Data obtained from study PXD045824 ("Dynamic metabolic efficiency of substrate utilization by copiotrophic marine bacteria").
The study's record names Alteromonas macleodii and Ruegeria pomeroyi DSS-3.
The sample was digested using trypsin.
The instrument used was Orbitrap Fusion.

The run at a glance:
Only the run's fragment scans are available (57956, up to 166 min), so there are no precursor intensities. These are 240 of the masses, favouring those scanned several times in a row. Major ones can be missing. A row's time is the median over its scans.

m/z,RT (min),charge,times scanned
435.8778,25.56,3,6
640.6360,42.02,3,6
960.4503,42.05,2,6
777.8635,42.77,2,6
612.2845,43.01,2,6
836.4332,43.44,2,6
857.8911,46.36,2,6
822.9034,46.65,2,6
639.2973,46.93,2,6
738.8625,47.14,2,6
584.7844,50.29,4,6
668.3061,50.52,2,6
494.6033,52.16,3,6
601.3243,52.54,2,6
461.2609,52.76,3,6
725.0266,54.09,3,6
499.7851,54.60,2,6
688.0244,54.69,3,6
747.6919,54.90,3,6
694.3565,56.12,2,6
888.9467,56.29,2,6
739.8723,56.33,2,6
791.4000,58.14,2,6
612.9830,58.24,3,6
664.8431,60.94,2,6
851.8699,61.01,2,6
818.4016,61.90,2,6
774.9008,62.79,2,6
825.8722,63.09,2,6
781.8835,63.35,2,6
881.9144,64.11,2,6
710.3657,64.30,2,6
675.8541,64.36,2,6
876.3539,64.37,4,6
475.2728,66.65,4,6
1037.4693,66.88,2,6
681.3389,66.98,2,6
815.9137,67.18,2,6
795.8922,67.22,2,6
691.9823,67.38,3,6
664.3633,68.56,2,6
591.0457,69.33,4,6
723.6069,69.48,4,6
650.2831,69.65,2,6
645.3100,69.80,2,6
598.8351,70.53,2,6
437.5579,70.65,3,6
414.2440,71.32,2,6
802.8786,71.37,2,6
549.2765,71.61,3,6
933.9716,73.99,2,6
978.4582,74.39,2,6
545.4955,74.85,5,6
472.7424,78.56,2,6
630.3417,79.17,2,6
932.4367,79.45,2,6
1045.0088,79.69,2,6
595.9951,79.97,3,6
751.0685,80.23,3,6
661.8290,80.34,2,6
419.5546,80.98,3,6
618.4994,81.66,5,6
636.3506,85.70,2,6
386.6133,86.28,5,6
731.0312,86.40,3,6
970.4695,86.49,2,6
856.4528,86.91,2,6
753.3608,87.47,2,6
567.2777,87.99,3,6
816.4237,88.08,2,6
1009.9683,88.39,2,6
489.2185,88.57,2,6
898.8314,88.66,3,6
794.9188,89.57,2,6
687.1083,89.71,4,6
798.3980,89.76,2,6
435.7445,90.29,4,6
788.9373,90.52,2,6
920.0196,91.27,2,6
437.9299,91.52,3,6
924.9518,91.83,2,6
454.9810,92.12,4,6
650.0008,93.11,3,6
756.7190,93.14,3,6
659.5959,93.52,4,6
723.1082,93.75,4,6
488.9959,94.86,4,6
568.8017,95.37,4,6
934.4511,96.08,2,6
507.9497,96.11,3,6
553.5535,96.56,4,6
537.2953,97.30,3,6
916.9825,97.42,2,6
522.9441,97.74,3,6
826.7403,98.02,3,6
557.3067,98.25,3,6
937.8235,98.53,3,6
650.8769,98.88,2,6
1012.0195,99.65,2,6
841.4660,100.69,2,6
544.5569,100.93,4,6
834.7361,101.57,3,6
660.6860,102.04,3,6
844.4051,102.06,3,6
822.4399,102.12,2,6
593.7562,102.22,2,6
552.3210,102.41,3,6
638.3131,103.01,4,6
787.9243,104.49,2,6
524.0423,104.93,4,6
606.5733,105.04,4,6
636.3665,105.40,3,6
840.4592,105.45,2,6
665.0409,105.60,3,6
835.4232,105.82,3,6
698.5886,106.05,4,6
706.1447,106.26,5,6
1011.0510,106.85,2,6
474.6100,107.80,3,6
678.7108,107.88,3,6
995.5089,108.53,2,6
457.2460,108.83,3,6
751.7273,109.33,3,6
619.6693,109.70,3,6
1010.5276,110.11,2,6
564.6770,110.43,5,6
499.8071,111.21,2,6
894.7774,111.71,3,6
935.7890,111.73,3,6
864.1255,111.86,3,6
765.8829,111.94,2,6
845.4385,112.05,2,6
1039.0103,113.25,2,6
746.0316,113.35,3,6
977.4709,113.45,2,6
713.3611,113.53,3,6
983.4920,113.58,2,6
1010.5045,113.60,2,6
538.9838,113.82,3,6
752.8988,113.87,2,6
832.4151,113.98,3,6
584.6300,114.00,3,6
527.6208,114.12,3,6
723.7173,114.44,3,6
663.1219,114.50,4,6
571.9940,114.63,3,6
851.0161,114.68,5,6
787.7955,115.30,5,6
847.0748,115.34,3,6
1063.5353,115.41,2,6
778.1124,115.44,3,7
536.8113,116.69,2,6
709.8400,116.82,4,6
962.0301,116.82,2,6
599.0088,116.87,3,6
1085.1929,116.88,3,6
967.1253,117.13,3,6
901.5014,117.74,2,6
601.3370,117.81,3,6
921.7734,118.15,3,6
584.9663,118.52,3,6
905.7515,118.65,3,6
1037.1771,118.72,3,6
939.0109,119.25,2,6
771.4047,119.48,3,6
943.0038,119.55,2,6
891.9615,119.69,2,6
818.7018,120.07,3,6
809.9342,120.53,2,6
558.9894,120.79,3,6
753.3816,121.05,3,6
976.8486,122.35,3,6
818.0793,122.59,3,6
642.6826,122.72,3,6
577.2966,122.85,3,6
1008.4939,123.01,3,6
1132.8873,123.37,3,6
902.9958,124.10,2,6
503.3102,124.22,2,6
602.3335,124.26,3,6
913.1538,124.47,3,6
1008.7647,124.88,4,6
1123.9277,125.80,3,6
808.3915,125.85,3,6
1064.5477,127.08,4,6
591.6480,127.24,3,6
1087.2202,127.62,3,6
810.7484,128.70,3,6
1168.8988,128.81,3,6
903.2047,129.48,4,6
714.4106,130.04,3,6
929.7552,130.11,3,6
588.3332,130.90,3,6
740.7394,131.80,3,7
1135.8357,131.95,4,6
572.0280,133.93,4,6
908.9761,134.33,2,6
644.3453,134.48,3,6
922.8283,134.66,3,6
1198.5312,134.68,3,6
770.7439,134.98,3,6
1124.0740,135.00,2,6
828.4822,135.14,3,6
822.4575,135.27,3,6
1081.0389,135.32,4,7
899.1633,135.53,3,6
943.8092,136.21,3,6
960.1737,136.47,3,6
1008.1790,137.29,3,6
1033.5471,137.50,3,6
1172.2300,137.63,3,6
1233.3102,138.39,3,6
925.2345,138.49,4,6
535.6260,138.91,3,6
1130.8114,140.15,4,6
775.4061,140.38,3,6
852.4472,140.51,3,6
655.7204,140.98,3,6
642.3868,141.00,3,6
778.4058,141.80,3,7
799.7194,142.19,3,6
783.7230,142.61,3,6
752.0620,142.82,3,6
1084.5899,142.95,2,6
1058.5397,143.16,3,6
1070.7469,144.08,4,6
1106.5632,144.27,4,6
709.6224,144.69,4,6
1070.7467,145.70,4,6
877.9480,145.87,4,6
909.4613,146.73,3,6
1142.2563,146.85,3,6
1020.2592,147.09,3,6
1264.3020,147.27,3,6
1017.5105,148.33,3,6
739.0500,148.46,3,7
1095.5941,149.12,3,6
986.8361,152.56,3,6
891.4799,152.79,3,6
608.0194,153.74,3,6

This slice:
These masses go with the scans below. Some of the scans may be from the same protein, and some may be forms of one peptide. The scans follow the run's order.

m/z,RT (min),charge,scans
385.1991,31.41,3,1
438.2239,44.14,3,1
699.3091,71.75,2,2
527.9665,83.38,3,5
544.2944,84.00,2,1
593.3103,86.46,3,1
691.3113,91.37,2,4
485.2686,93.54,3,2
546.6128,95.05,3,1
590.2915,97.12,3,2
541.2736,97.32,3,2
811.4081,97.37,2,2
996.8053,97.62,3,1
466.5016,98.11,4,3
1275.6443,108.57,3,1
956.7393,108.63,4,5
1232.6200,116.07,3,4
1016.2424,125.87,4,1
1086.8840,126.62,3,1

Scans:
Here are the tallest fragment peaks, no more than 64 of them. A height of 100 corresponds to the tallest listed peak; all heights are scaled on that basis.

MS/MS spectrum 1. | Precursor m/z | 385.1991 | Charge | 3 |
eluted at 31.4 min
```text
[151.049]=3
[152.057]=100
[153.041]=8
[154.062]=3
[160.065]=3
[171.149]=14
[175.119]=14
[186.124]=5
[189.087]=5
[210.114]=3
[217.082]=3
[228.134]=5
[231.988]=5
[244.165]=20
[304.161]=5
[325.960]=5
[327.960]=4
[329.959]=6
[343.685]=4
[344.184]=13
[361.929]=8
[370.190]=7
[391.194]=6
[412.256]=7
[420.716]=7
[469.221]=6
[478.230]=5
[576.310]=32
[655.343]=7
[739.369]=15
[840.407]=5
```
Marked peaks: 175.119 (y1 +R), 304.161 (y2 +E), 391.194 (y3 +S), 576.310 (y5 +GK), 739.369 (y6 +Y), 370.190 (y6²⁺), 840.407 (y7 +T), 420.716 (y7²⁺), 478.230 (y8²⁺ +D), 469.221 (y8-H2O²⁺), 171.149 (a2)
Match: VVDTYGKSER
Chance of being right: 0.99
Source protein: DUF2853 family protein (SPO3859, Q5LLR2)

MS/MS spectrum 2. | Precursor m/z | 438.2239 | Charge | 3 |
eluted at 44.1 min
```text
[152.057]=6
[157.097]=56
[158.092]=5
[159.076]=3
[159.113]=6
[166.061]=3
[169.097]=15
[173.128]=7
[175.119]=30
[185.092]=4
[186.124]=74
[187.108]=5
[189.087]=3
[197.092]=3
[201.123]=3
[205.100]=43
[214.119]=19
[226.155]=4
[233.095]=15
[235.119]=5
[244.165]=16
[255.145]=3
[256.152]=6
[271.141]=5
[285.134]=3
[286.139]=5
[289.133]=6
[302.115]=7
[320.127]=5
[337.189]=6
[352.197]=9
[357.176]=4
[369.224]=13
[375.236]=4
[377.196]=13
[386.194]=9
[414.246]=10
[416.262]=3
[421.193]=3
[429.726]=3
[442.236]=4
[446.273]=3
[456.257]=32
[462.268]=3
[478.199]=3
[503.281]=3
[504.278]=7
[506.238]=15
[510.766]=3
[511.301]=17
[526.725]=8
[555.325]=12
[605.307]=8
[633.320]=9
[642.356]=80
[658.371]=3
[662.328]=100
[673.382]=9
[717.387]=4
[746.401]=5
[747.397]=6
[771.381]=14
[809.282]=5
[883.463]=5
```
Marked peaks: 175.119 (y1 +R), 375.236 (y3 +TV), 504.278 (y4 +E), 633.320 (y5 +E), 746.401 (y6 +I), 883.463 (y7 +H), 442.236 (y7²⁺), 510.766 (y8²⁺ +H), 158.092 (y1-NH3), 747.397 (y6+i)
Match: GSFHHIEETVR isolated at M+1
Chance of being right: 0.85
Source protein: Sarcosine oxidase subunit beta (SPO2348, Q5LQY4)
Apparently also in the isolation window: NVGVEAMR (2+), giving 214.119 (b2), 271.141 (b3), 377.196 (y3), 506.238 (y4), 605.307 (y5), 662.328 (y6)

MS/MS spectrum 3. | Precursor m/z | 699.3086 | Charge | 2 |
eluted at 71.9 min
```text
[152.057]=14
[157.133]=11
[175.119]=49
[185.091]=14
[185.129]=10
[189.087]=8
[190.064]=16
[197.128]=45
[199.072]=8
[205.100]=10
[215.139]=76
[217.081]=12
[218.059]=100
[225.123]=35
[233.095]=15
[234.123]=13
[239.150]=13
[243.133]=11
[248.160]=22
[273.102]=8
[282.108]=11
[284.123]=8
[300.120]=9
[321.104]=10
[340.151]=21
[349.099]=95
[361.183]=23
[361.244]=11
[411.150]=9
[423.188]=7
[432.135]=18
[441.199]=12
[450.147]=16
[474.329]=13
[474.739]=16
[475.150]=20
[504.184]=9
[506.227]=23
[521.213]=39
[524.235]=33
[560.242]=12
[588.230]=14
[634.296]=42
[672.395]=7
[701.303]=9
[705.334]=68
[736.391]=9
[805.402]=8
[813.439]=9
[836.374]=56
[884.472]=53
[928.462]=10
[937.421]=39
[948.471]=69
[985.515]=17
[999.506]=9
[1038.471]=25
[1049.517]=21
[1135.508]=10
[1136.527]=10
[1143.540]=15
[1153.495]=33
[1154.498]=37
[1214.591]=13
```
Marked peaks: 248.160 (y2 +TK), 361.244 (y3 +L), 474.329 (y4 +L), 736.391 (y6 +M[Oxidation]D), 948.471 (y8 +PD), 474.739 (y8²⁺), 1049.517 (y9 +T), 218.059 (b2 +C[Carbamidomethyl]G), 349.099 (b3 +M), 450.147 (b4 +T), 672.395 (y6-CH4SO), 884.472 (y8-CH4SO), 985.515 (y9-CH4SO), 432.135 (b4-H2O), 190.064 (a2), 321.104 (a3), 475.150 (internal-PDM[Oxidation]D), 588.230 (internal-PDM[Oxidation]DL)
Match: C[Carbamidomethyl]GMTPDM[Oxidation]DLLTK
Chance of being right: 0.99
Source protein: DUF2853 family protein (SPO3859, Q5LLR2)

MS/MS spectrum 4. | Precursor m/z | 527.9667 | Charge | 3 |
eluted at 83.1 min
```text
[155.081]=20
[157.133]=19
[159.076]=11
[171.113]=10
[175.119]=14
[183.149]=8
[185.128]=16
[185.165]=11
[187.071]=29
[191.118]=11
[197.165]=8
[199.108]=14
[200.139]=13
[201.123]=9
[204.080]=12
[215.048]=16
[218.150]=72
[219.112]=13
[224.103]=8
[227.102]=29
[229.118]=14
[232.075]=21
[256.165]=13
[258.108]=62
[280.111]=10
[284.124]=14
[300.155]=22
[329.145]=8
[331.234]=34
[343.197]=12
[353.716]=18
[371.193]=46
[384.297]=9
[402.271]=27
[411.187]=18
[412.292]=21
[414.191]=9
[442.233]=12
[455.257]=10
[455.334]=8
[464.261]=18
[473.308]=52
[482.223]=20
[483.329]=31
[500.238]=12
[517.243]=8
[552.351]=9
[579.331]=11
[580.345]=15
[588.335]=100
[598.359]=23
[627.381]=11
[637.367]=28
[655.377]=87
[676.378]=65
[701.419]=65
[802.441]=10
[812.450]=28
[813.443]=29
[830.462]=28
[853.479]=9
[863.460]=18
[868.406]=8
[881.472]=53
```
Marked peaks: 218.150 (y2 +AK), 331.234 (y3 +I), 402.271 (y4 +A), 473.308 (y5 +A), 588.335 (y6 +D), 701.419 (y7 +L), 830.462 (y8 +E), 464.261 (y9²⁺ +P), 412.292 (b4), 483.329 (b5 +A), 598.359 (b6 +D), 655.377 (b7 +G), 881.472 (b9 +PE), 200.139 (y2-H2O), 201.123 (y2-NH3), 812.450 (y8-H2O), 813.443 (y8-NH3), 455.257 (y9-H2O²⁺), 580.345 (b6-H2O), 637.367 (b7-H2O), 863.460 (b9-H2O), 384.297 (a4), 455.334 (a5), 627.381 (a7), 853.479 (a9), 155.081 (internal-GP), 157.133 (internal-LA-CO), 159.076 (internal-AD-CO), 171.113 (internal-LG), 185.128 (internal-LA), 187.071 (internal-AD), 199.108 (internal-PE-CO), 227.102 (internal-PE), 229.118 (internal-LD), 256.165 (internal-AAI), 258.108 (internal-DAA), 284.124 (internal-GPE), 300.155 (internal-LAD), 371.193 (internal-LDAA)
Match: KLGLADGPELDAAIAK
Chance of being right: 0.99
Source protein: DUF2853 family protein (SPO3859, Q5LLR2)

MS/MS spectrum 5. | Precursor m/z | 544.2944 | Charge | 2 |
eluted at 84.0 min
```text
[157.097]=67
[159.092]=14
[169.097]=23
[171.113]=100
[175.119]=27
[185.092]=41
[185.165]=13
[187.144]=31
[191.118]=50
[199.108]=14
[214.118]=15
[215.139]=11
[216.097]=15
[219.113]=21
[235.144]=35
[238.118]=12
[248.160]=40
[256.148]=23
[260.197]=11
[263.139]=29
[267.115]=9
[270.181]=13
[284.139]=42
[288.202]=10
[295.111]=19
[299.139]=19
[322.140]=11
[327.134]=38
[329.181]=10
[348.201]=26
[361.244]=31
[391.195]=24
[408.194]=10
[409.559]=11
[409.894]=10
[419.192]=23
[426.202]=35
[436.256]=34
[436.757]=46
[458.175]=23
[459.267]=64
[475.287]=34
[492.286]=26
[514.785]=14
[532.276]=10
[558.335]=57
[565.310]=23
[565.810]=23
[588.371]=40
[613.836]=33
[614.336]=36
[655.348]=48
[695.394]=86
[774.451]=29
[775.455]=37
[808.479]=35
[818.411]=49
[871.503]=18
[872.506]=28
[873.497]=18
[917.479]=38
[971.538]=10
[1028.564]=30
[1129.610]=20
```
Marked peaks: 248.160 (y2 +TK), 361.244 (y3 +L), 492.286 (y4 +M), 655.348 (y5 +Y), 818.411 (y6 +Y), 917.479 (y7 +V), 171.113 (b2 +AV), 270.181 (b3 +V)
Match: AVVYYMLTK
Chance of being right: 0.99
Source protein: DUF2853 family protein (SPO3859, Q5LLR2)
Apparently also in the isolation window: AAAPWISQIK (2+), giving 214.118 (b3), 260.197 (y2), 475.287 (y4), 588.371 (y5), 774.451 (y6), 871.503 (y7)

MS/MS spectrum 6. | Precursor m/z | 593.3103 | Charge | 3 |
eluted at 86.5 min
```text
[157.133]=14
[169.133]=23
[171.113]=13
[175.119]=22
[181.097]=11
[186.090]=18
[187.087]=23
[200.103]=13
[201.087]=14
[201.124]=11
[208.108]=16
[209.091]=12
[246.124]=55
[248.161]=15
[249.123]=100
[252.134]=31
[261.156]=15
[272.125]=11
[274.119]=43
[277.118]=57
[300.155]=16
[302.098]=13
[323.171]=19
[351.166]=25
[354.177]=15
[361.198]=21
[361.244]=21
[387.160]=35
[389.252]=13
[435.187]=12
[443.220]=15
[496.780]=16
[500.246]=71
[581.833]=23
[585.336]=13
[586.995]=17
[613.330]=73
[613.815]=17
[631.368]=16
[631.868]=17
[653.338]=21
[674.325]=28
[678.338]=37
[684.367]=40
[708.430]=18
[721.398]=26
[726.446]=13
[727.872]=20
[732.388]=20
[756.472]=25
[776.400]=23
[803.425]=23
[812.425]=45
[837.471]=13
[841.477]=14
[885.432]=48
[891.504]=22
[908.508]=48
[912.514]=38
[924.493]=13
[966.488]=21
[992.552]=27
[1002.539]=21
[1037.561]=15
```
Marked peaks: 261.156 (y2 +NK), 389.252 (y3 +K), 732.388 (y6 +DDL), 803.425 (y7 +A), 966.488 (y8 +Y), 387.160 (b3 +RDD), 500.246 (b4 +L), 613.330 (b5 +I), 684.367 (b6 +A), 812.425 (b7 +Q), 585.336 (a5), 302.098 (internal-ADD)
Match: RDDLIAQYADDLKNK
Chance of being right: 0.90
Source protein: DUF2853 family protein (SPO3859, Q5LLR2)

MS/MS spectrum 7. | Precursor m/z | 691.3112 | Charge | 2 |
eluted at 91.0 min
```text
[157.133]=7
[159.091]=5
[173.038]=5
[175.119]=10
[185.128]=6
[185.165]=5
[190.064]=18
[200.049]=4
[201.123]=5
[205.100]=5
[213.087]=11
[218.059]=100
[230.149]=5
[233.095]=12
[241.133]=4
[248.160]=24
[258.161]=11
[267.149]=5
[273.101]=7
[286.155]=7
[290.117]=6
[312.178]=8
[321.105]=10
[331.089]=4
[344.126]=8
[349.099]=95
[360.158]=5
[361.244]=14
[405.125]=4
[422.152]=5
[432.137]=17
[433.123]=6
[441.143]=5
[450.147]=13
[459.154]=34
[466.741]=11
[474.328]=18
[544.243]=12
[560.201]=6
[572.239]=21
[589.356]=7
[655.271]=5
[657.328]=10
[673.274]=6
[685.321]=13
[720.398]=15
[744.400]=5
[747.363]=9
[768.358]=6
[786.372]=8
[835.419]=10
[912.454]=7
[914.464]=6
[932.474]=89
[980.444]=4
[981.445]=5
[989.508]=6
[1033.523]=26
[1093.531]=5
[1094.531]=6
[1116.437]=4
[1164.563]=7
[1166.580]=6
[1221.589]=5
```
Relative to scan 3, this peptide measures about 15.99 Da lighter. Shared peaks include scan 3's b2, b3, b4, y2, y3 and y4. Moved by the same mass, divided by the ion's charge: scan 3's y6 to 720.398, y8 to 932.474, y8²⁺ to 466.741, y9 to 1033.523.
Marked peaks: 248.160 (y2 +TK), 361.244 (y3 +L), 474.328 (y4 +L), 589.356 (y5 +D), 720.398 (y6 +M), 835.419 (y7 +D), 932.474 (y8 +P), 466.741 (y8²⁺), 1033.523 (y9 +T), 1164.563 (y10 +M), 1221.589 (y11 +G), 218.059 (b2 +C[Carbamidomethyl]G), 349.099 (b3 +M), 450.147 (b4 +T), 230.149 (y2-H2O), 914.464 (y8-H2O), 200.049 (b2-H2O), 331.089 (b3-H2O), 432.137 (b4-H2O), 190.064 (a2), 321.105 (a3), 422.152 (a4), 205.100 (internal-MT-CO), 213.087 (internal-PD), 233.095 (internal-MT), 290.117 (internal-GMT), 344.126 (internal-PDM), 360.158 (internal-MDL), 459.154 (internal-PDMD), 572.239 (internal-PDMDL), 685.321 (internal-PDMDLL)
Match: C[Carbamidomethyl]GMTPDMDLLTK
Chance of being right: 0.99
Source protein: DUF2853 family protein (SPO3859, Q5LLR2)

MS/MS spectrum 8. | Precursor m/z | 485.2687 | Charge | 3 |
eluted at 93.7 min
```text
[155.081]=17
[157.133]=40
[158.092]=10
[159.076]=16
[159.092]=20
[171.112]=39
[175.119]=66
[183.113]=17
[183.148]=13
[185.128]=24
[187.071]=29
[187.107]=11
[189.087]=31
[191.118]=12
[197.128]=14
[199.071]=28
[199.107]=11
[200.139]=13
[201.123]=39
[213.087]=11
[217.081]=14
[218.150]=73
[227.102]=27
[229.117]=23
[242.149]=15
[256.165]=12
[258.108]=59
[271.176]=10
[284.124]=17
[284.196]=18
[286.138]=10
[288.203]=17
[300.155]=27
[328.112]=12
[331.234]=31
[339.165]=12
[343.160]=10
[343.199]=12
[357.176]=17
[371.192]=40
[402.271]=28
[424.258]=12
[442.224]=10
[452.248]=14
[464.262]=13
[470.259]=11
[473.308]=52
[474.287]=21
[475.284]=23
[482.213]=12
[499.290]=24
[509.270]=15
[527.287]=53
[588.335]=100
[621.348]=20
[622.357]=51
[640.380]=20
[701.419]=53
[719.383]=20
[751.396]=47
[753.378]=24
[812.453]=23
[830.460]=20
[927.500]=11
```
Relative to scan 4, this peptide measures about 128.09 Da lighter. The peaks in common include that scan's y2, y3, y4, y5, y6, y7, y8 and y9²⁺. Moved by the same mass: that scan's b4 to 284.196 (b3 here), b6 to 470.259 (b5 here), b7 to 527.287 (b6 here), b9 to 753.378 (b8 here).
Marked peaks: 218.150 (y2 +AK), 331.234 (y3 +I), 402.271 (y4 +A), 473.308 (y5 +A), 588.335 (y6 +D), 701.419 (y7 +L), 830.460 (y8 +E), 464.262 (y9²⁺ +P), 171.112 (b2 +LG), 284.196 (b3 +L), 470.259 (b5 +AD), 527.287 (b6 +G), 753.378 (b8 +PE), 200.139 (y2-H2O), 201.123 (y2-NH3), 812.453 (y8-H2O), 452.248 (b5-H2O), 509.270 (b6-H2O), 499.290 (a6), 242.149 (internal-GLA), 256.165 (internal-AAI), 258.108 (internal-DAA), 284.124 (internal-GPE), 300.155 (internal-LAD), 357.176 (internal-GLAD), 371.192 (internal-LDAA)
Match: LGLADGPELDAAIAK
Chance of being right: 0.99
Source protein: DUF2853 family protein (SPO3859, Q5LLR2)

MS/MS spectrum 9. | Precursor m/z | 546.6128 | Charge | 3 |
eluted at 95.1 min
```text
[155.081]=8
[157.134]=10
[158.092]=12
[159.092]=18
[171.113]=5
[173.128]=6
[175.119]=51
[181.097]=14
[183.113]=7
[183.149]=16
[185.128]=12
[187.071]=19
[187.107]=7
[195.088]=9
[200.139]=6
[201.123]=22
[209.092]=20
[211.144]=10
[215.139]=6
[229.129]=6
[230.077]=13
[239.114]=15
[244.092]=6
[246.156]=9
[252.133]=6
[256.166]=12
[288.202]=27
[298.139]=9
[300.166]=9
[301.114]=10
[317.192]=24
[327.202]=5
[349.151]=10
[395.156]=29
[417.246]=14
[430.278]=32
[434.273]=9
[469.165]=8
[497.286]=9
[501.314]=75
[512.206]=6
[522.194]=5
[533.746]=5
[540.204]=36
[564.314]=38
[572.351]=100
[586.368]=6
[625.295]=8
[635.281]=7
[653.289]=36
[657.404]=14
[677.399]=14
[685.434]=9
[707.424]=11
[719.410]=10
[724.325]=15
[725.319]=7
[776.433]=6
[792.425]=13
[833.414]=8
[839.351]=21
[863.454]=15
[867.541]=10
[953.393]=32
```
Marked peaks: 175.119 (y1 +R), 246.156 (y2 +A), 317.192 (y3 +A), 430.278 (y4 +L), 501.314 (y5 +A), 572.351 (y6 +A), 685.434 (y7 +L), 239.114 (b2 +TH), 469.165 (b4 +DD), 540.204 (b5 +A), 653.289 (b6 +I), 724.325 (b7 +A), 839.351 (b8 +D), 953.393 (b9 +N), 533.746 (b10²⁺ +L), 158.092 (y1-NH3), 229.129 (y2-NH3), 300.166 (y3-NH3), 522.194 (b5-H2O), 635.281 (b6-H2O), 512.206 (a5), 625.295 (a6), 157.134 (internal-AI-CO), 185.128 (internal-AI), 187.071 (internal-DA), 230.077 (internal-DN), 256.166 (internal-AIA), 301.114 (internal-ADN), 327.202 (internal-AALA)
Match: THDDAIADNLAALAAR
Chance of being right: 0.99
Source protein: Uncharacterized protein (SPO1066, Q5LUI8)

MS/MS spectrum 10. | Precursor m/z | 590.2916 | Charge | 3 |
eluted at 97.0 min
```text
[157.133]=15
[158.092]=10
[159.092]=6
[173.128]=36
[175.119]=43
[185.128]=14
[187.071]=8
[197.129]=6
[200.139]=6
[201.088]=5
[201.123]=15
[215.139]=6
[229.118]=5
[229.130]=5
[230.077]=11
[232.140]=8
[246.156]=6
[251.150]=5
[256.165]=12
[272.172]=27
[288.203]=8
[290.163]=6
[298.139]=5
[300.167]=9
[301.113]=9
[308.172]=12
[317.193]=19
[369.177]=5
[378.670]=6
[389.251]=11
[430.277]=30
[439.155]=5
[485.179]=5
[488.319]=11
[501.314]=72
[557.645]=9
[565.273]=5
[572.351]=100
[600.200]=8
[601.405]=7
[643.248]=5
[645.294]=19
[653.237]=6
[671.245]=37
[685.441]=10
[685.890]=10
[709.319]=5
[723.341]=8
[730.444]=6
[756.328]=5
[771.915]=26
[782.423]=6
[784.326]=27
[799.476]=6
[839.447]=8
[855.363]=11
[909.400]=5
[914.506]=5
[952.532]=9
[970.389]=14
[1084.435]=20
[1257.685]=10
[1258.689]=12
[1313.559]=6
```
Compared with scan 9, this peptide measures about 131.04 Da heavier. Recurring here: scan 9's y1, y2, y3, y4, y5, y6 and y7. Shifted by that mass: scan 9's b5 to 671.245 (b6 here), b6 to 784.326 (b7 here), b7 to 855.363 (b8 here), b8 to 970.389 (b9 here), b9 to 1084.435 (b10 here).
Marked peaks: 175.119 (y1 +R), 246.156 (y2 +A), 317.193 (y3 +A), 430.277 (y4 +L), 501.314 (y5 +A), 572.351 (y6 +A), 685.441 (y7 +L), 799.476 (y8 +N), 914.506 (y9 +D), 485.179 (b4), 671.245 (b6 +DA), 784.326 (b7 +I), 855.363 (b8 +A), 970.389 (b9 +D), 1084.435 (b10 +N), 158.092 (y1-NH3), 229.130 (y2-NH3), 300.167 (y3-NH3), 653.237 (b6-H2O), 643.248 (a6), 756.328 (a7), 157.133 (internal-AI-CO), 185.128 (internal-AI), 187.071 (internal-DA), 230.077 (internal-DN), 256.165 (internal-AIA), 301.113 (internal-ADN), 439.155 (internal-HDDA)
Match: MTHDDAIADNLAALAAR
Chance of being right: 0.99
Source protein: Uncharacterized protein (SPO1066, Q5LUI8)
Apparently also in the isolation window: TVAVHPVMAEELVTLR (3+), giving 201.123 (b2), 288.203 (y2), 389.251 (y3), 488.319 (y4), 601.405 (y5), 730.444 (y6), 1257.685 (y11)

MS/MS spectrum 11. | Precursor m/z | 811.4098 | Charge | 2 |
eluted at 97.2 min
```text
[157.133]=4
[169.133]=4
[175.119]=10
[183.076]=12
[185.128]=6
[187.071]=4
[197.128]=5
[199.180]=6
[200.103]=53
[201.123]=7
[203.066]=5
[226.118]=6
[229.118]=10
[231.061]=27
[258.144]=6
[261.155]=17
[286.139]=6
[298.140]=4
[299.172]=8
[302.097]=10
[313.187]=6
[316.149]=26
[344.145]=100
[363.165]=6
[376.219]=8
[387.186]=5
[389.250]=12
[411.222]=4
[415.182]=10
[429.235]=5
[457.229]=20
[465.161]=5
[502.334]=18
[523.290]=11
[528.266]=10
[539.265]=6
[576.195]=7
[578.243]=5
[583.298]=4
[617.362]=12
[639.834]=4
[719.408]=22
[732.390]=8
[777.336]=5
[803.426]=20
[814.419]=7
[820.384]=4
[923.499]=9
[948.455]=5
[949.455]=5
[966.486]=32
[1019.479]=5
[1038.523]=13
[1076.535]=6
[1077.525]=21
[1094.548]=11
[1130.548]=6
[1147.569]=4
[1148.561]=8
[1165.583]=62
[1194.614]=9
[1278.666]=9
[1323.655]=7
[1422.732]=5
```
Relative to scan 6, this peptide measures about 156.10 Da lighter. Shared peaks include that scan's y2, y3, y6, y7 and y8. Shifted by that mass: scan 6's b3 to 231.061 (b2 here), b4 to 344.145 (b3 here), b5 to 457.229 (b4 here), b6 to 528.266 (b5 here).
Marked peaks: 261.155 (y2 +NK), 389.250 (y3 +K), 502.334 (y4 +L), 617.362 (y5 +D), 732.390 (y6 +D), 803.426 (y7 +A), 966.486 (y8 +Y), 1094.548 (y9 +Q), 1165.583 (y10 +A), 583.298 (y10²⁺), 1278.666 (y11 +I), 639.834 (y11²⁺), 231.061 (b2 +DD), 344.145 (b3 +L), 457.229 (b4 +I), 528.266 (b5 +A), 949.455 (y8-NH3), 1076.535 (y9-H2O), 1077.525 (y9-NH3), 539.265 (y9-NH3²⁺), 1147.569 (y10-H2O), 1148.561 (y10-NH3), 203.066 (a2), 316.149 (a3), 429.235 (a4), 157.133 (internal-IA-CO), 185.128 (internal-IA), 187.071 (internal-AD), 200.103 (internal-AQ), 201.123 (internal-DL-CO), 229.118 (internal-DL), 302.097 (internal-ADD), 313.187 (internal-IAQ), 363.165 (internal-AQY), 415.182 (internal-ADDL), 465.161 (internal-YADD)
Match: DDLIAQYADDLKNK
Chance of being right: 0.99
Source protein: DUF2853 family protein (SPO3859, Q5LLR2)

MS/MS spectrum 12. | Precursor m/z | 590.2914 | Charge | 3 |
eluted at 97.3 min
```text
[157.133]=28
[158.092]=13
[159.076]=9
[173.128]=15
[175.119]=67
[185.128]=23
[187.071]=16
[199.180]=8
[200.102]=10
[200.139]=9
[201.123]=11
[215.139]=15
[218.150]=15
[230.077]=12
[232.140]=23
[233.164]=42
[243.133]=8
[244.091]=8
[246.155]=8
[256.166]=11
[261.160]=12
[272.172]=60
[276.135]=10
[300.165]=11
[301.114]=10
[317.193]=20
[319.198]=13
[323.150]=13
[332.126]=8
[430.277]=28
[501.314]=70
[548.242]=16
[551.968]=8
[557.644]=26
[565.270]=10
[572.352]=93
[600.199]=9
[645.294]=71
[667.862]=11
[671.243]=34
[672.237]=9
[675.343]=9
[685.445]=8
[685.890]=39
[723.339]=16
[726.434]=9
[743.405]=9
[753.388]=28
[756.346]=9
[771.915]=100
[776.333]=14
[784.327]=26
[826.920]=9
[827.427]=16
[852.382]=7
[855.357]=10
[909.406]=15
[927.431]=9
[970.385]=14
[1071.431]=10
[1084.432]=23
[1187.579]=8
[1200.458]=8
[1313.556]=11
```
Same precursor as scan 10 and at about the same time. The peaks in common include that scan's b10, y1, y2, y3, y4, y5, y6 and y7.
Marked peaks: 175.119 (y1 +R), 246.155 (y2 +A), 317.193 (y3 +A), 430.277 (y4 +L), 501.314 (y5 +A), 572.352 (y6 +A), 685.445 (y7 +L), 600.199 (b5), 671.243 (b6 +A), 784.327 (b7 +I), 855.357 (b8 +A), 970.385 (b9 +D), 1084.432 (b10 +N), 158.092 (y1-NH3), 300.165 (y3-NH3), 256.166 (internal-AIA), 301.114 (internal-ADN)
Match: MTHDDAIADNLAALAAR
Chance of being right: 0.99
Source protein: Uncharacterized protein (SPO1066, Q5LUI8)

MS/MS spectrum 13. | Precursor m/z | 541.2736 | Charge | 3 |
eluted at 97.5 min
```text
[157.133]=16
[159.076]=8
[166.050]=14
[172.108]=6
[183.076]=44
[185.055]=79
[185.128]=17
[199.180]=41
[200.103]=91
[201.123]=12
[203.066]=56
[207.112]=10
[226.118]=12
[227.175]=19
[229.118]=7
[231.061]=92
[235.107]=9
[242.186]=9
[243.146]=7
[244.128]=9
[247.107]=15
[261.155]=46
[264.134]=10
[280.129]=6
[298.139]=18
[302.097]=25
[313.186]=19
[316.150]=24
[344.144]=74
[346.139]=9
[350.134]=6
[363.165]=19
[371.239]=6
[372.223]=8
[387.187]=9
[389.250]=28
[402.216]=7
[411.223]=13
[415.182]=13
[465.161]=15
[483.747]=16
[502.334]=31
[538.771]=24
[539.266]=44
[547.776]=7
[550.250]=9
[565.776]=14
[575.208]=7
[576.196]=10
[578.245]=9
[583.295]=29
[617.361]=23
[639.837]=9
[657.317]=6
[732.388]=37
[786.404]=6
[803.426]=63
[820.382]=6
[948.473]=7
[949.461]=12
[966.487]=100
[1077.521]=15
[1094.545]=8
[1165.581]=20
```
The same neutral mass as scan 11, at another charge and at about the same time. Recurring here: scan 11's y5, y6, y7, y8, y9, y10, y10²⁺ and y11²⁺.
Marked peaks: 261.155 (y2 +NK), 389.250 (y3 +K), 502.334 (y4 +L), 617.361 (y5 +D), 732.388 (y6 +D), 803.426 (y7 +A), 402.216 (y7²⁺), 966.487 (y8 +Y), 483.747 (y8²⁺), 1094.545 (y9 +Q), 547.776 (y9²⁺), 1165.581 (y10 +A), 583.295 (y10²⁺), 639.837 (y11²⁺ +I), 231.061 (b2 +DD), 344.144 (b3 +L), 243.146 (y2-H2O), 244.128 (y2-NH3), 371.239 (y3-H2O), 372.223 (y3-NH3), 786.404 (y7-NH3), 948.473 (y8-H2O), 949.461 (y8-NH3), 1077.521 (y9-NH3), 538.771 (y9-H2O²⁺), 539.266 (y9-NH3²⁺), 203.066 (a2), 316.150 (a3), 157.133 (internal-IA-CO), 172.108 (internal-AQ-CO), 185.128 (internal-IA), 199.180 (internal-LI-CO), 200.103 (internal-AQ), 201.123 (internal-DL-CO), 207.112 (internal-YA-CO), 227.175 (internal-LI), 229.118 (internal-DL), 235.107 (internal-YA), 242.186 (internal-LK), 302.097 (internal-ADD), 313.186 (internal-IAQ), 350.134 (internal-YAD), 363.165 (internal-AQY), 415.182 (internal-ADDL), 465.161 (internal-YADD)
Match: DDLIAQYADDLKNK
Chance of being right: 0.99
Source protein: DUF2853 family protein (SPO3859, Q5LLR2)

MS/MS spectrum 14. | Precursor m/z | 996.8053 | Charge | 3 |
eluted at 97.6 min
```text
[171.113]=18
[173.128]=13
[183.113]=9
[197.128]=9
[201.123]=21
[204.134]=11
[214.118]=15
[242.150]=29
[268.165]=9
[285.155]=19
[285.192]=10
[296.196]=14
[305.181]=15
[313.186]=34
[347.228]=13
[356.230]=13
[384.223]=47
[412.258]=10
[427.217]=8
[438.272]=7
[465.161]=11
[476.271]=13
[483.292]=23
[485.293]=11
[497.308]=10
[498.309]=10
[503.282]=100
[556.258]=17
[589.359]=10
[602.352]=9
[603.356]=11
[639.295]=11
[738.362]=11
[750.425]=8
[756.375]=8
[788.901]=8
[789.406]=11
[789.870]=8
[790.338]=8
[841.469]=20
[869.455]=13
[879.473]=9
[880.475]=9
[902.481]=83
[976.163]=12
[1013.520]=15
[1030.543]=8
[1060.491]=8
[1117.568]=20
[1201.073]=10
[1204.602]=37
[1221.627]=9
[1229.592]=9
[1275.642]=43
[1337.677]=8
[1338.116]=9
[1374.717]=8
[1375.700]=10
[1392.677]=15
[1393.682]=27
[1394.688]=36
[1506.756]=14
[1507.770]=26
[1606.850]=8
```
Marked peaks: 347.228 (y3 +TVK), 476.271 (y4 +E), 589.359 (y5 +L), 902.481 (y8 +PSE), 1030.543 (y9 +Q), 1117.568 (y10 +S), 1204.602 (y11 +S), 1275.642 (y12 +A), 1374.717 (y13 +V), 1060.491 (y20²⁺), 1201.073 (y23²⁺ +PAI), 1229.592 (y24²⁺ +G), 1338.116 (y26²⁺ +GC[Carbamidomethyl]), 201.123 (b2 +VT), 756.375 (b8), 869.455 (b9 +I), 1013.520 (y9-NH3), 183.113 (b2-H2O), 296.196 (b3-H2O), 738.362 (b8-H2O), 173.128 (a2), 427.217 (internal-PSEL), 556.258 (internal-PSELE)
Match: VTIGC[Carbamidomethyl]GPAIYDADASTVASSQPSELETVK, carrying a sodium ion in place of a proton (+21.982 Da) at an undetermined site
Chance of being right: 0.90
Source protein: DUF2853 family protein (SPO3859, Q5LLR2)

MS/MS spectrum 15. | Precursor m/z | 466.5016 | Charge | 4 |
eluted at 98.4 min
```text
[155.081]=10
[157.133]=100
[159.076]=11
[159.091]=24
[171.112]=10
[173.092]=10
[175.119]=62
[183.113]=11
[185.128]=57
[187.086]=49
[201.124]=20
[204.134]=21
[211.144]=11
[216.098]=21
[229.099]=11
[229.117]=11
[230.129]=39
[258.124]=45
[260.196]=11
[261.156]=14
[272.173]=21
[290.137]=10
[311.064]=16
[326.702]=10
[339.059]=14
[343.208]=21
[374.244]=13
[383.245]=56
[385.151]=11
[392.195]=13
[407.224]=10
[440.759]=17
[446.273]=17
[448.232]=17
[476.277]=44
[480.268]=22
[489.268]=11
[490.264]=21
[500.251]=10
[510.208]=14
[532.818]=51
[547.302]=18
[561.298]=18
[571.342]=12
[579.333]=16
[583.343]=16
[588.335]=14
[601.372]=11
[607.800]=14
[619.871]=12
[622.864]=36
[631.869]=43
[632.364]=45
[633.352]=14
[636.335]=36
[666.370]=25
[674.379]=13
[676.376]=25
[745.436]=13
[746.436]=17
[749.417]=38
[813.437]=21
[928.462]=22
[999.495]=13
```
Marked peaks: 175.119 (y1 +R), 326.702 (y5²⁺), 383.245 (y6²⁺ +L), 440.759 (y7²⁺ +D), 476.277 (y8²⁺ +A), 532.818 (y9²⁺ +L), 583.343 (y10²⁺ +T), 631.869 (y11²⁺ +P), 258.124 (b2 +AW), 622.864 (y11-H2O²⁺), 230.129 (a2), 343.208 (a3), 159.091 (immonium W)
Match: AWIDDPTLADLHALRR
Chance of being right: 0.99
Source protein: DUF1330 domain-containing protein (SPO3302, Q5LNB0)

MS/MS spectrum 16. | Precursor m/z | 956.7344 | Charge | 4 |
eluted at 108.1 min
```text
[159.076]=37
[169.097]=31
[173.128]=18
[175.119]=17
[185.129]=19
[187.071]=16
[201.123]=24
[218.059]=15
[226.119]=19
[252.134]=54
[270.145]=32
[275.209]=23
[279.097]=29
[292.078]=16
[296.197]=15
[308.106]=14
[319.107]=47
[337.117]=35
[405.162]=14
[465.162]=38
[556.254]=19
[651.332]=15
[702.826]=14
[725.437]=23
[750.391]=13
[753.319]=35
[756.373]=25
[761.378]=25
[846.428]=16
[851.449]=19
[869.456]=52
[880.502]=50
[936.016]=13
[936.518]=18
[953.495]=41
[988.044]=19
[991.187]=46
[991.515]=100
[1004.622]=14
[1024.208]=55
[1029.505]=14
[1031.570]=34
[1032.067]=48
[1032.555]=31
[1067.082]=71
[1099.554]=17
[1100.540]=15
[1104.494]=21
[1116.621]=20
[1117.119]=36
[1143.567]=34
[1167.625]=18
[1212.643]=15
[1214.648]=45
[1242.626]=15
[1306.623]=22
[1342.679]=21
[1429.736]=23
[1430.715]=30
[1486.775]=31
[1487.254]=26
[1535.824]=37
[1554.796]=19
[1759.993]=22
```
Against scan 14, this peptide measures about 835.51 Da heavier. Recurring here: that scan's b2, b8 and b9.
Marked peaks: 275.209 (y2 +KK), 1004.622 (y8), 1759.993 (y15), 880.502 (y15²⁺), 988.044 (y17²⁺ +SQ), 1031.570 (y18²⁺ +S), 1067.082 (y19²⁺ +A), 1116.621 (y20²⁺ +V), 201.123 (b2 +VT), 756.373 (b8), 869.456 (b9 +I), 936.016 (y16-NH3²⁺), 296.197 (b3-H2O), 851.449 (b9-H2O), 173.128 (a2), 226.119 (internal-GPA), 465.162 (internal-YDAD), 936.518 (y16-NH3²⁺+i), 1032.067 (y18²⁺+i), 1117.119 (y20²⁺+i)
Match: VTIGC[Carbamidomethyl]GPAIYDADASTVASSQPSELETVKNNFLIKK
Chance of being right: 0.90
Source protein: DUF2853 family protein (SPO3859, Q5LLR2)

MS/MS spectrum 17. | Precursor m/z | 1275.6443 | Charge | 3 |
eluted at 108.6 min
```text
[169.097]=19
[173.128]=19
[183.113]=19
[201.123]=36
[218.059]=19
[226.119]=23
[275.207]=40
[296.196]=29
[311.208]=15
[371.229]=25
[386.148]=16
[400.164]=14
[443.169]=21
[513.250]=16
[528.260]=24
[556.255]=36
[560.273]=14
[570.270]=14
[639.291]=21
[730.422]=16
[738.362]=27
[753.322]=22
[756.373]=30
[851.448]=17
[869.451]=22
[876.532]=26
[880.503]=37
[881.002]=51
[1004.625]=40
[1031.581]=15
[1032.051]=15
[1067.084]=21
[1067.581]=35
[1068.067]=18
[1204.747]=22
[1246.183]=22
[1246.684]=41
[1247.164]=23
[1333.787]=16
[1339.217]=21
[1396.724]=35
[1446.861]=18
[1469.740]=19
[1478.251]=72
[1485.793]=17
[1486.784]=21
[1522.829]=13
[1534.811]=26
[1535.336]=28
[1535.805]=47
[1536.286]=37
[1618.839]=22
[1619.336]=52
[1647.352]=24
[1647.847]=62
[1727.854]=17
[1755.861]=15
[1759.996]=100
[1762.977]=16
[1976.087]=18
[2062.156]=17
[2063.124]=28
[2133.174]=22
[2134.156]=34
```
Marked peaks: 275.207 (y2 +KK), 876.532 (y7), 1004.625 (y8 +K), 1204.747 (y10 +TV), 1333.787 (y11 +E), 1446.861 (y12 +L), 1759.996 (y15 +PSE), 880.503 (y15²⁺), 2133.174 (y19), 1067.084 (y19²⁺), 1246.183 (y23²⁺), 1339.217 (y25²⁺ +AD), 1396.724 (y26²⁺ +D), 1478.251 (y27²⁺ +Y), 1534.811 (y28²⁺ +I), 1618.839 (y30²⁺ +PA), 1647.352 (y31²⁺ +G), 1755.861 (y33²⁺ +GC[Carbamidomethyl]), 201.123 (b2 +VT), 371.229 (b4 +IG), 756.373 (b8), 869.451 (b9 +I), 1469.740 (y27-NH3²⁺), 183.113 (b2-H2O), 296.196 (b3-H2O), 513.250 (b5-H2O), 570.270 (b6-H2O), 738.362 (b8-H2O), 851.448 (b9-H2O), 173.128 (a2), 169.097 (internal-PA), 218.059 (internal-GC[Carbamidomethyl]), 226.119 (internal-QP), 386.148 (internal-C[Carbamidomethyl]GPA), 560.273 (internal-PAIYD), 881.002 (y15²⁺+i), 1067.581 (y19²⁺+i), 1246.684 (y23²⁺+i), 1619.336 (y30²⁺+i), 1647.847 (y31²⁺+i)
Match: VTIGC[Carbamidomethyl]GPAIYDADASTVASSQPSELETVKNNFLIKK isolated at M+1
Chance of being right: 0.90
Source protein: DUF2853 family protein (SPO3859, Q5LLR2)

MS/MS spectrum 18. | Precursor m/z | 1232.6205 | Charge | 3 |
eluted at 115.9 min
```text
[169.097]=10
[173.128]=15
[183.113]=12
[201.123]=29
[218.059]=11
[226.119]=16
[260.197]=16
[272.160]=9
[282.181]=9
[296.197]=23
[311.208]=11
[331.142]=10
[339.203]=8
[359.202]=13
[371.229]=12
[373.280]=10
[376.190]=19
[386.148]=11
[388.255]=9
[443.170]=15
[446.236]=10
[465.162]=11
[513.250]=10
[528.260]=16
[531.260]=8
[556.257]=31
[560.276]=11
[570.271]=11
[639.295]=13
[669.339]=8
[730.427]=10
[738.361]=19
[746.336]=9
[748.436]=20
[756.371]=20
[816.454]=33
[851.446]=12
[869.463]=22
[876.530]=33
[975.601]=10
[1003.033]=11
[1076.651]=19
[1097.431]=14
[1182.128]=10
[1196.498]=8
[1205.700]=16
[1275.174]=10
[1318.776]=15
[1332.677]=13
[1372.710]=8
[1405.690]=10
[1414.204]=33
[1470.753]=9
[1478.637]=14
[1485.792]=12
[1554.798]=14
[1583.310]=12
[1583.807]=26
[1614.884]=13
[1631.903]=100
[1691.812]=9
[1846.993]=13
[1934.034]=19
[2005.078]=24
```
Relative to scan 16, this peptide measures about 128.07 Da lighter. The peaks in common include scan 16's b2, b8 and b9. Shifted by that mass, divided by the ion's charge: scan 16's y15 to 1631.903 (y14 here), y15²⁺ to 816.454 (y14²⁺ here), y19²⁺ to 1003.033 (y18²⁺ here).
Marked peaks: 260.197 (y2 +IK), 373.280 (y3 +L), 748.436 (y6 +NNF), 876.530 (y7 +K), 975.601 (y8 +V), 1076.651 (y9 +T), 1205.700 (y10 +E), 1318.776 (y11 +L), 1631.903 (y14 +PSE), 816.454 (y14²⁺), 1846.993 (y16 +SQ), 1934.034 (y17 +S), 2005.078 (y18 +A), 1003.033 (y18²⁺), 1182.128 (y22²⁺), 1275.174 (y24²⁺ +AD), 1332.677 (y25²⁺ +D), 1414.204 (y26²⁺ +Y), 1470.753 (y27²⁺ +I), 1554.798 (y29²⁺ +PA), 1583.310 (y30²⁺ +G), 201.123 (b2 +VT), 371.229 (b4 +IG), 531.260 (b5 +C[Carbamidomethyl]), 756.371 (b8 +GPA), 869.463 (b9 +I), 1691.812 (b17), 1614.884 (y14-NH3), 1405.690 (y26-NH3²⁺), 183.113 (b2-H2O), 296.197 (b3-H2O), 513.250 (b5-H2O), 570.271 (b6-H2O), 738.361 (b8-H2O), 851.446 (b9-H2O), 173.128 (a2), 169.097 (internal-PA), 218.059 (internal-GC[Carbamidomethyl]), 226.119 (internal-QP), 272.160 (internal-TIG), 282.181 (internal-PAI), 331.142 (internal-IGC[Carbamidomethyl]), 339.203 (internal-GPAI), 386.148 (internal-C[Carbamidomethyl]GPA), 465.162 (internal-YDAD), 560.276 (internal-PAIYD), 1583.807 (y30²⁺+i)
Match: VTIGC[Carbamidomethyl]GPAIYDADASTVASSQPSELETVKNNFLIK
Chance of being right: 0.99
Source protein: DUF2853 family protein (SPO3859, Q5LLR2)
Apparently also in the isolation window: FIDLPPGEEAC[Carbamidomethyl]FNDASWGPNPNAVNDC[Carbamidomethyl]DFSPSR (3+), giving 359.202 (y3), 376.190 (b3), 446.236 (y4), 1097.431 (y9), 1196.498 (y10), 1478.637 (y13)

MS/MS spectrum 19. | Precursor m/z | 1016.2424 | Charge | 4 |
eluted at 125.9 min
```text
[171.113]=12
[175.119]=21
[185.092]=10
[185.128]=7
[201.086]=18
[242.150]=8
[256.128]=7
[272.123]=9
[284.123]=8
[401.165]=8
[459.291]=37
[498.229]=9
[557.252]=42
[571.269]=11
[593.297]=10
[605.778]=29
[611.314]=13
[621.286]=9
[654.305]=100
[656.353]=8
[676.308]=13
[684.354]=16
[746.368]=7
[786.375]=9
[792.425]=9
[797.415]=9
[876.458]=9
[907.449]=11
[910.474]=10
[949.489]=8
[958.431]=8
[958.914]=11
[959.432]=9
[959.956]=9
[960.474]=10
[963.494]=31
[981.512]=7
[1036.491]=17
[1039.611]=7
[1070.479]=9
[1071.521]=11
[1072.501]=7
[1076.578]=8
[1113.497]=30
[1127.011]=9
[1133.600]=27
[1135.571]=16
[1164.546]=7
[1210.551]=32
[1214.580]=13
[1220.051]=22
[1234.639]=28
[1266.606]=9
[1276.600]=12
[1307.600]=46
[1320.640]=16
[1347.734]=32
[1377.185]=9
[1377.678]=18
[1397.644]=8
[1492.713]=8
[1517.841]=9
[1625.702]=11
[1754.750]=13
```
Marked peaks: none made
Match: unknown
Some peaks fit a peptide that may have been co-isolated: SPAGANIWLATNVEDEDMVEDAFDPSKK (3+), giving 185.092 (b2), 256.128 (b3), 459.291 (y4), 498.229 (b6), 611.314 (b7), 792.425 (y7), 907.449 (y8), 910.474 (b9), 981.512 (b10), 1036.491 (y9), 1266.606 (y11), 1625.702 (y14), 1754.750 (y15)

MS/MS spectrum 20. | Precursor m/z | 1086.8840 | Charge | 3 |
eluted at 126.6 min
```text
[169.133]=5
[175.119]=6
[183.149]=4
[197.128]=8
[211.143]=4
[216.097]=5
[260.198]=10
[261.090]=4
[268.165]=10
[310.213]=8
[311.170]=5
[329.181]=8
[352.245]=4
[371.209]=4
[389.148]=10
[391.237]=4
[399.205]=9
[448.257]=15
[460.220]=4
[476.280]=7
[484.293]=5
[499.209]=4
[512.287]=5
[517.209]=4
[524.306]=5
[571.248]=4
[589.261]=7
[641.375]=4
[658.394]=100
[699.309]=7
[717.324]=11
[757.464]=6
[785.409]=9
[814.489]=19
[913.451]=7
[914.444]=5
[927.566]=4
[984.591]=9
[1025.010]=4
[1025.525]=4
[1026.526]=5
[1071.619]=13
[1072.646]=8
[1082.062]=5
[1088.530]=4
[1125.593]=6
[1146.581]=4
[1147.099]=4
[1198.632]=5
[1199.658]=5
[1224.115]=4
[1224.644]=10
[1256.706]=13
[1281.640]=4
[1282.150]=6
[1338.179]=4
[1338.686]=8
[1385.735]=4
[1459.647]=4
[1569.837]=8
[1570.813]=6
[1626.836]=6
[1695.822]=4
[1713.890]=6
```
Marked peaks: 260.198 (y2 +LK), 391.237 (y3 +M), 448.257 (y4 +G), 658.394 (y6 +PL), 757.464 (y7 +V), 814.489 (y8 +G), 927.566 (y9 +L), 984.591 (y10 +G), 1071.619 (y11 +S), 1199.658 (y12 +Q), 1256.706 (y13 +G), 1385.735 (y14 +E), 1569.837 (y16 +PS), 785.409 (y16²⁺), 1626.836 (y17 +G), 1713.890 (y18 +S), 329.181 (b3 +LSQ), 460.220 (b4 +M), 589.261 (b5 +E), 717.324 (b6 +Q), 913.451 (b8 +PV), 1026.526 (b9 +L), 1125.593 (b10 +V), 641.375 (y6-NH3), 484.293 (y10-NH3²⁺), 311.170 (b3-H2O), 571.248 (b5-H2O), 699.309 (b6-H2O), 169.133 (internal-PV-CO), 183.149 (internal-PL-CO), 197.128 (internal-PV), 211.143 (internal-PL), 216.097 (internal-SQ), 261.090 (internal-ME), 268.165 (internal-PLG), 310.213 (internal-PVL), 389.148 (internal-QME), 399.205 (internal-PLGM), 512.287 (internal-PLGML), 517.209 (internal-QMEQ), 524.306 (internal-PVLVD)
Match: LSQMEQPVLVDTGFSGPSEGQSGLGVPLGMLK
Chance of being right: 0.99
Source protein: Uncharacterized protein (SPO1066, Q5LUI8)

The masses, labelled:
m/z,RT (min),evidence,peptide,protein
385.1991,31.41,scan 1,VVDTYGKSER,DUF2853 family protein (Q5LLR2)
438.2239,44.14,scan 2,GSFHHIEETVR isolated at M+1,Sarcosine oxidase subunit beta (Q5LQY4)
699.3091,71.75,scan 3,C[Carbamidomethyl]GMTPDM[Oxidation]DLLTK,DUF2853 family protein (Q5LLR2)
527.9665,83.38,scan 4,KLGLADGPELDAAIAK,DUF2853 family protein (Q5LLR2)
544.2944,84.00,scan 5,AVVYYMLTK,DUF2853 family protein (Q5LLR2)
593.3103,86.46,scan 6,RDDLIAQYADDLKNK,DUF2853 family protein (Q5LLR2)
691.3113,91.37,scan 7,C[Carbamidomethyl]GMTPDMDLLTK,DUF2853 family protein (Q5LLR2)
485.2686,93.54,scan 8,LGLADGPELDAAIAK,DUF2853 family protein (Q5LLR2)
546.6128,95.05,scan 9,THDDAIADNLAALAAR,Uncharacterized protein (Q5LUI8)
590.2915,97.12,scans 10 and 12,MTHDDAIADNLAALAAR,Uncharacterized protein (Q5LUI8)
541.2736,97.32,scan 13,DDLIAQYADDLKNK,DUF2853 family protein (Q5LLR2)
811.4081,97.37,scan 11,DDLIAQYADDLKNK,DUF2853 family protein (Q5LLR2)
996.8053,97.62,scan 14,"VTIGC[Carbamidomethyl]GPAIYDADASTVASSQPSELETVK and a sodium ion in place of a proton (+21.982 Da), position not fixed by the fragments",DUF2853 family protein (Q5LLR2)
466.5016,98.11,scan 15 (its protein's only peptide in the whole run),AWIDDPTLADLHALRR,DUF1330 domain-containing protein (Q5LNB0) (rests on one peptide)
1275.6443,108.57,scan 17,VTIGC[Carbamidomethyl]GPAIYDADASTVASSQPSELETVKNNFLIKK isolated at M+1,DUF2853 family protein (Q5LLR2)
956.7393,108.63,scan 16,VTIGC[Carbamidomethyl]GPAIYDADASTVASSQPSELETVKNNFLIKK,DUF2853 family protein (Q5LLR2)
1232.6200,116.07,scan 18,VTIGC[Carbamidomethyl]GPAIYDADASTVASSQPSELETVKNNFLIK,DUF2853 family protein (Q5LLR2)
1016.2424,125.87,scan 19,unknown,-
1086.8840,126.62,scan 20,LSQMEQPVLVDTGFSGPSEGQSGLGVPLGMLK,Uncharacterized protein (Q5LUI8)

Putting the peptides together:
- Scans 1, 3, 4, 5, 6, 7, 8, 11, 13, 14, 16, 17 and 18: 10 peptides of DUF2853 family protein (SPO3859, Q5LLR2). These scans cover residues 4-91 and 96-104 of its 113 residues.
- Scans 9, 10, 12 and 20: 3 peptides of Uncharacterized protein (SPO1066, Q5LUI8). These scans cover residues 1-17 and 110-141 of its 262 residues.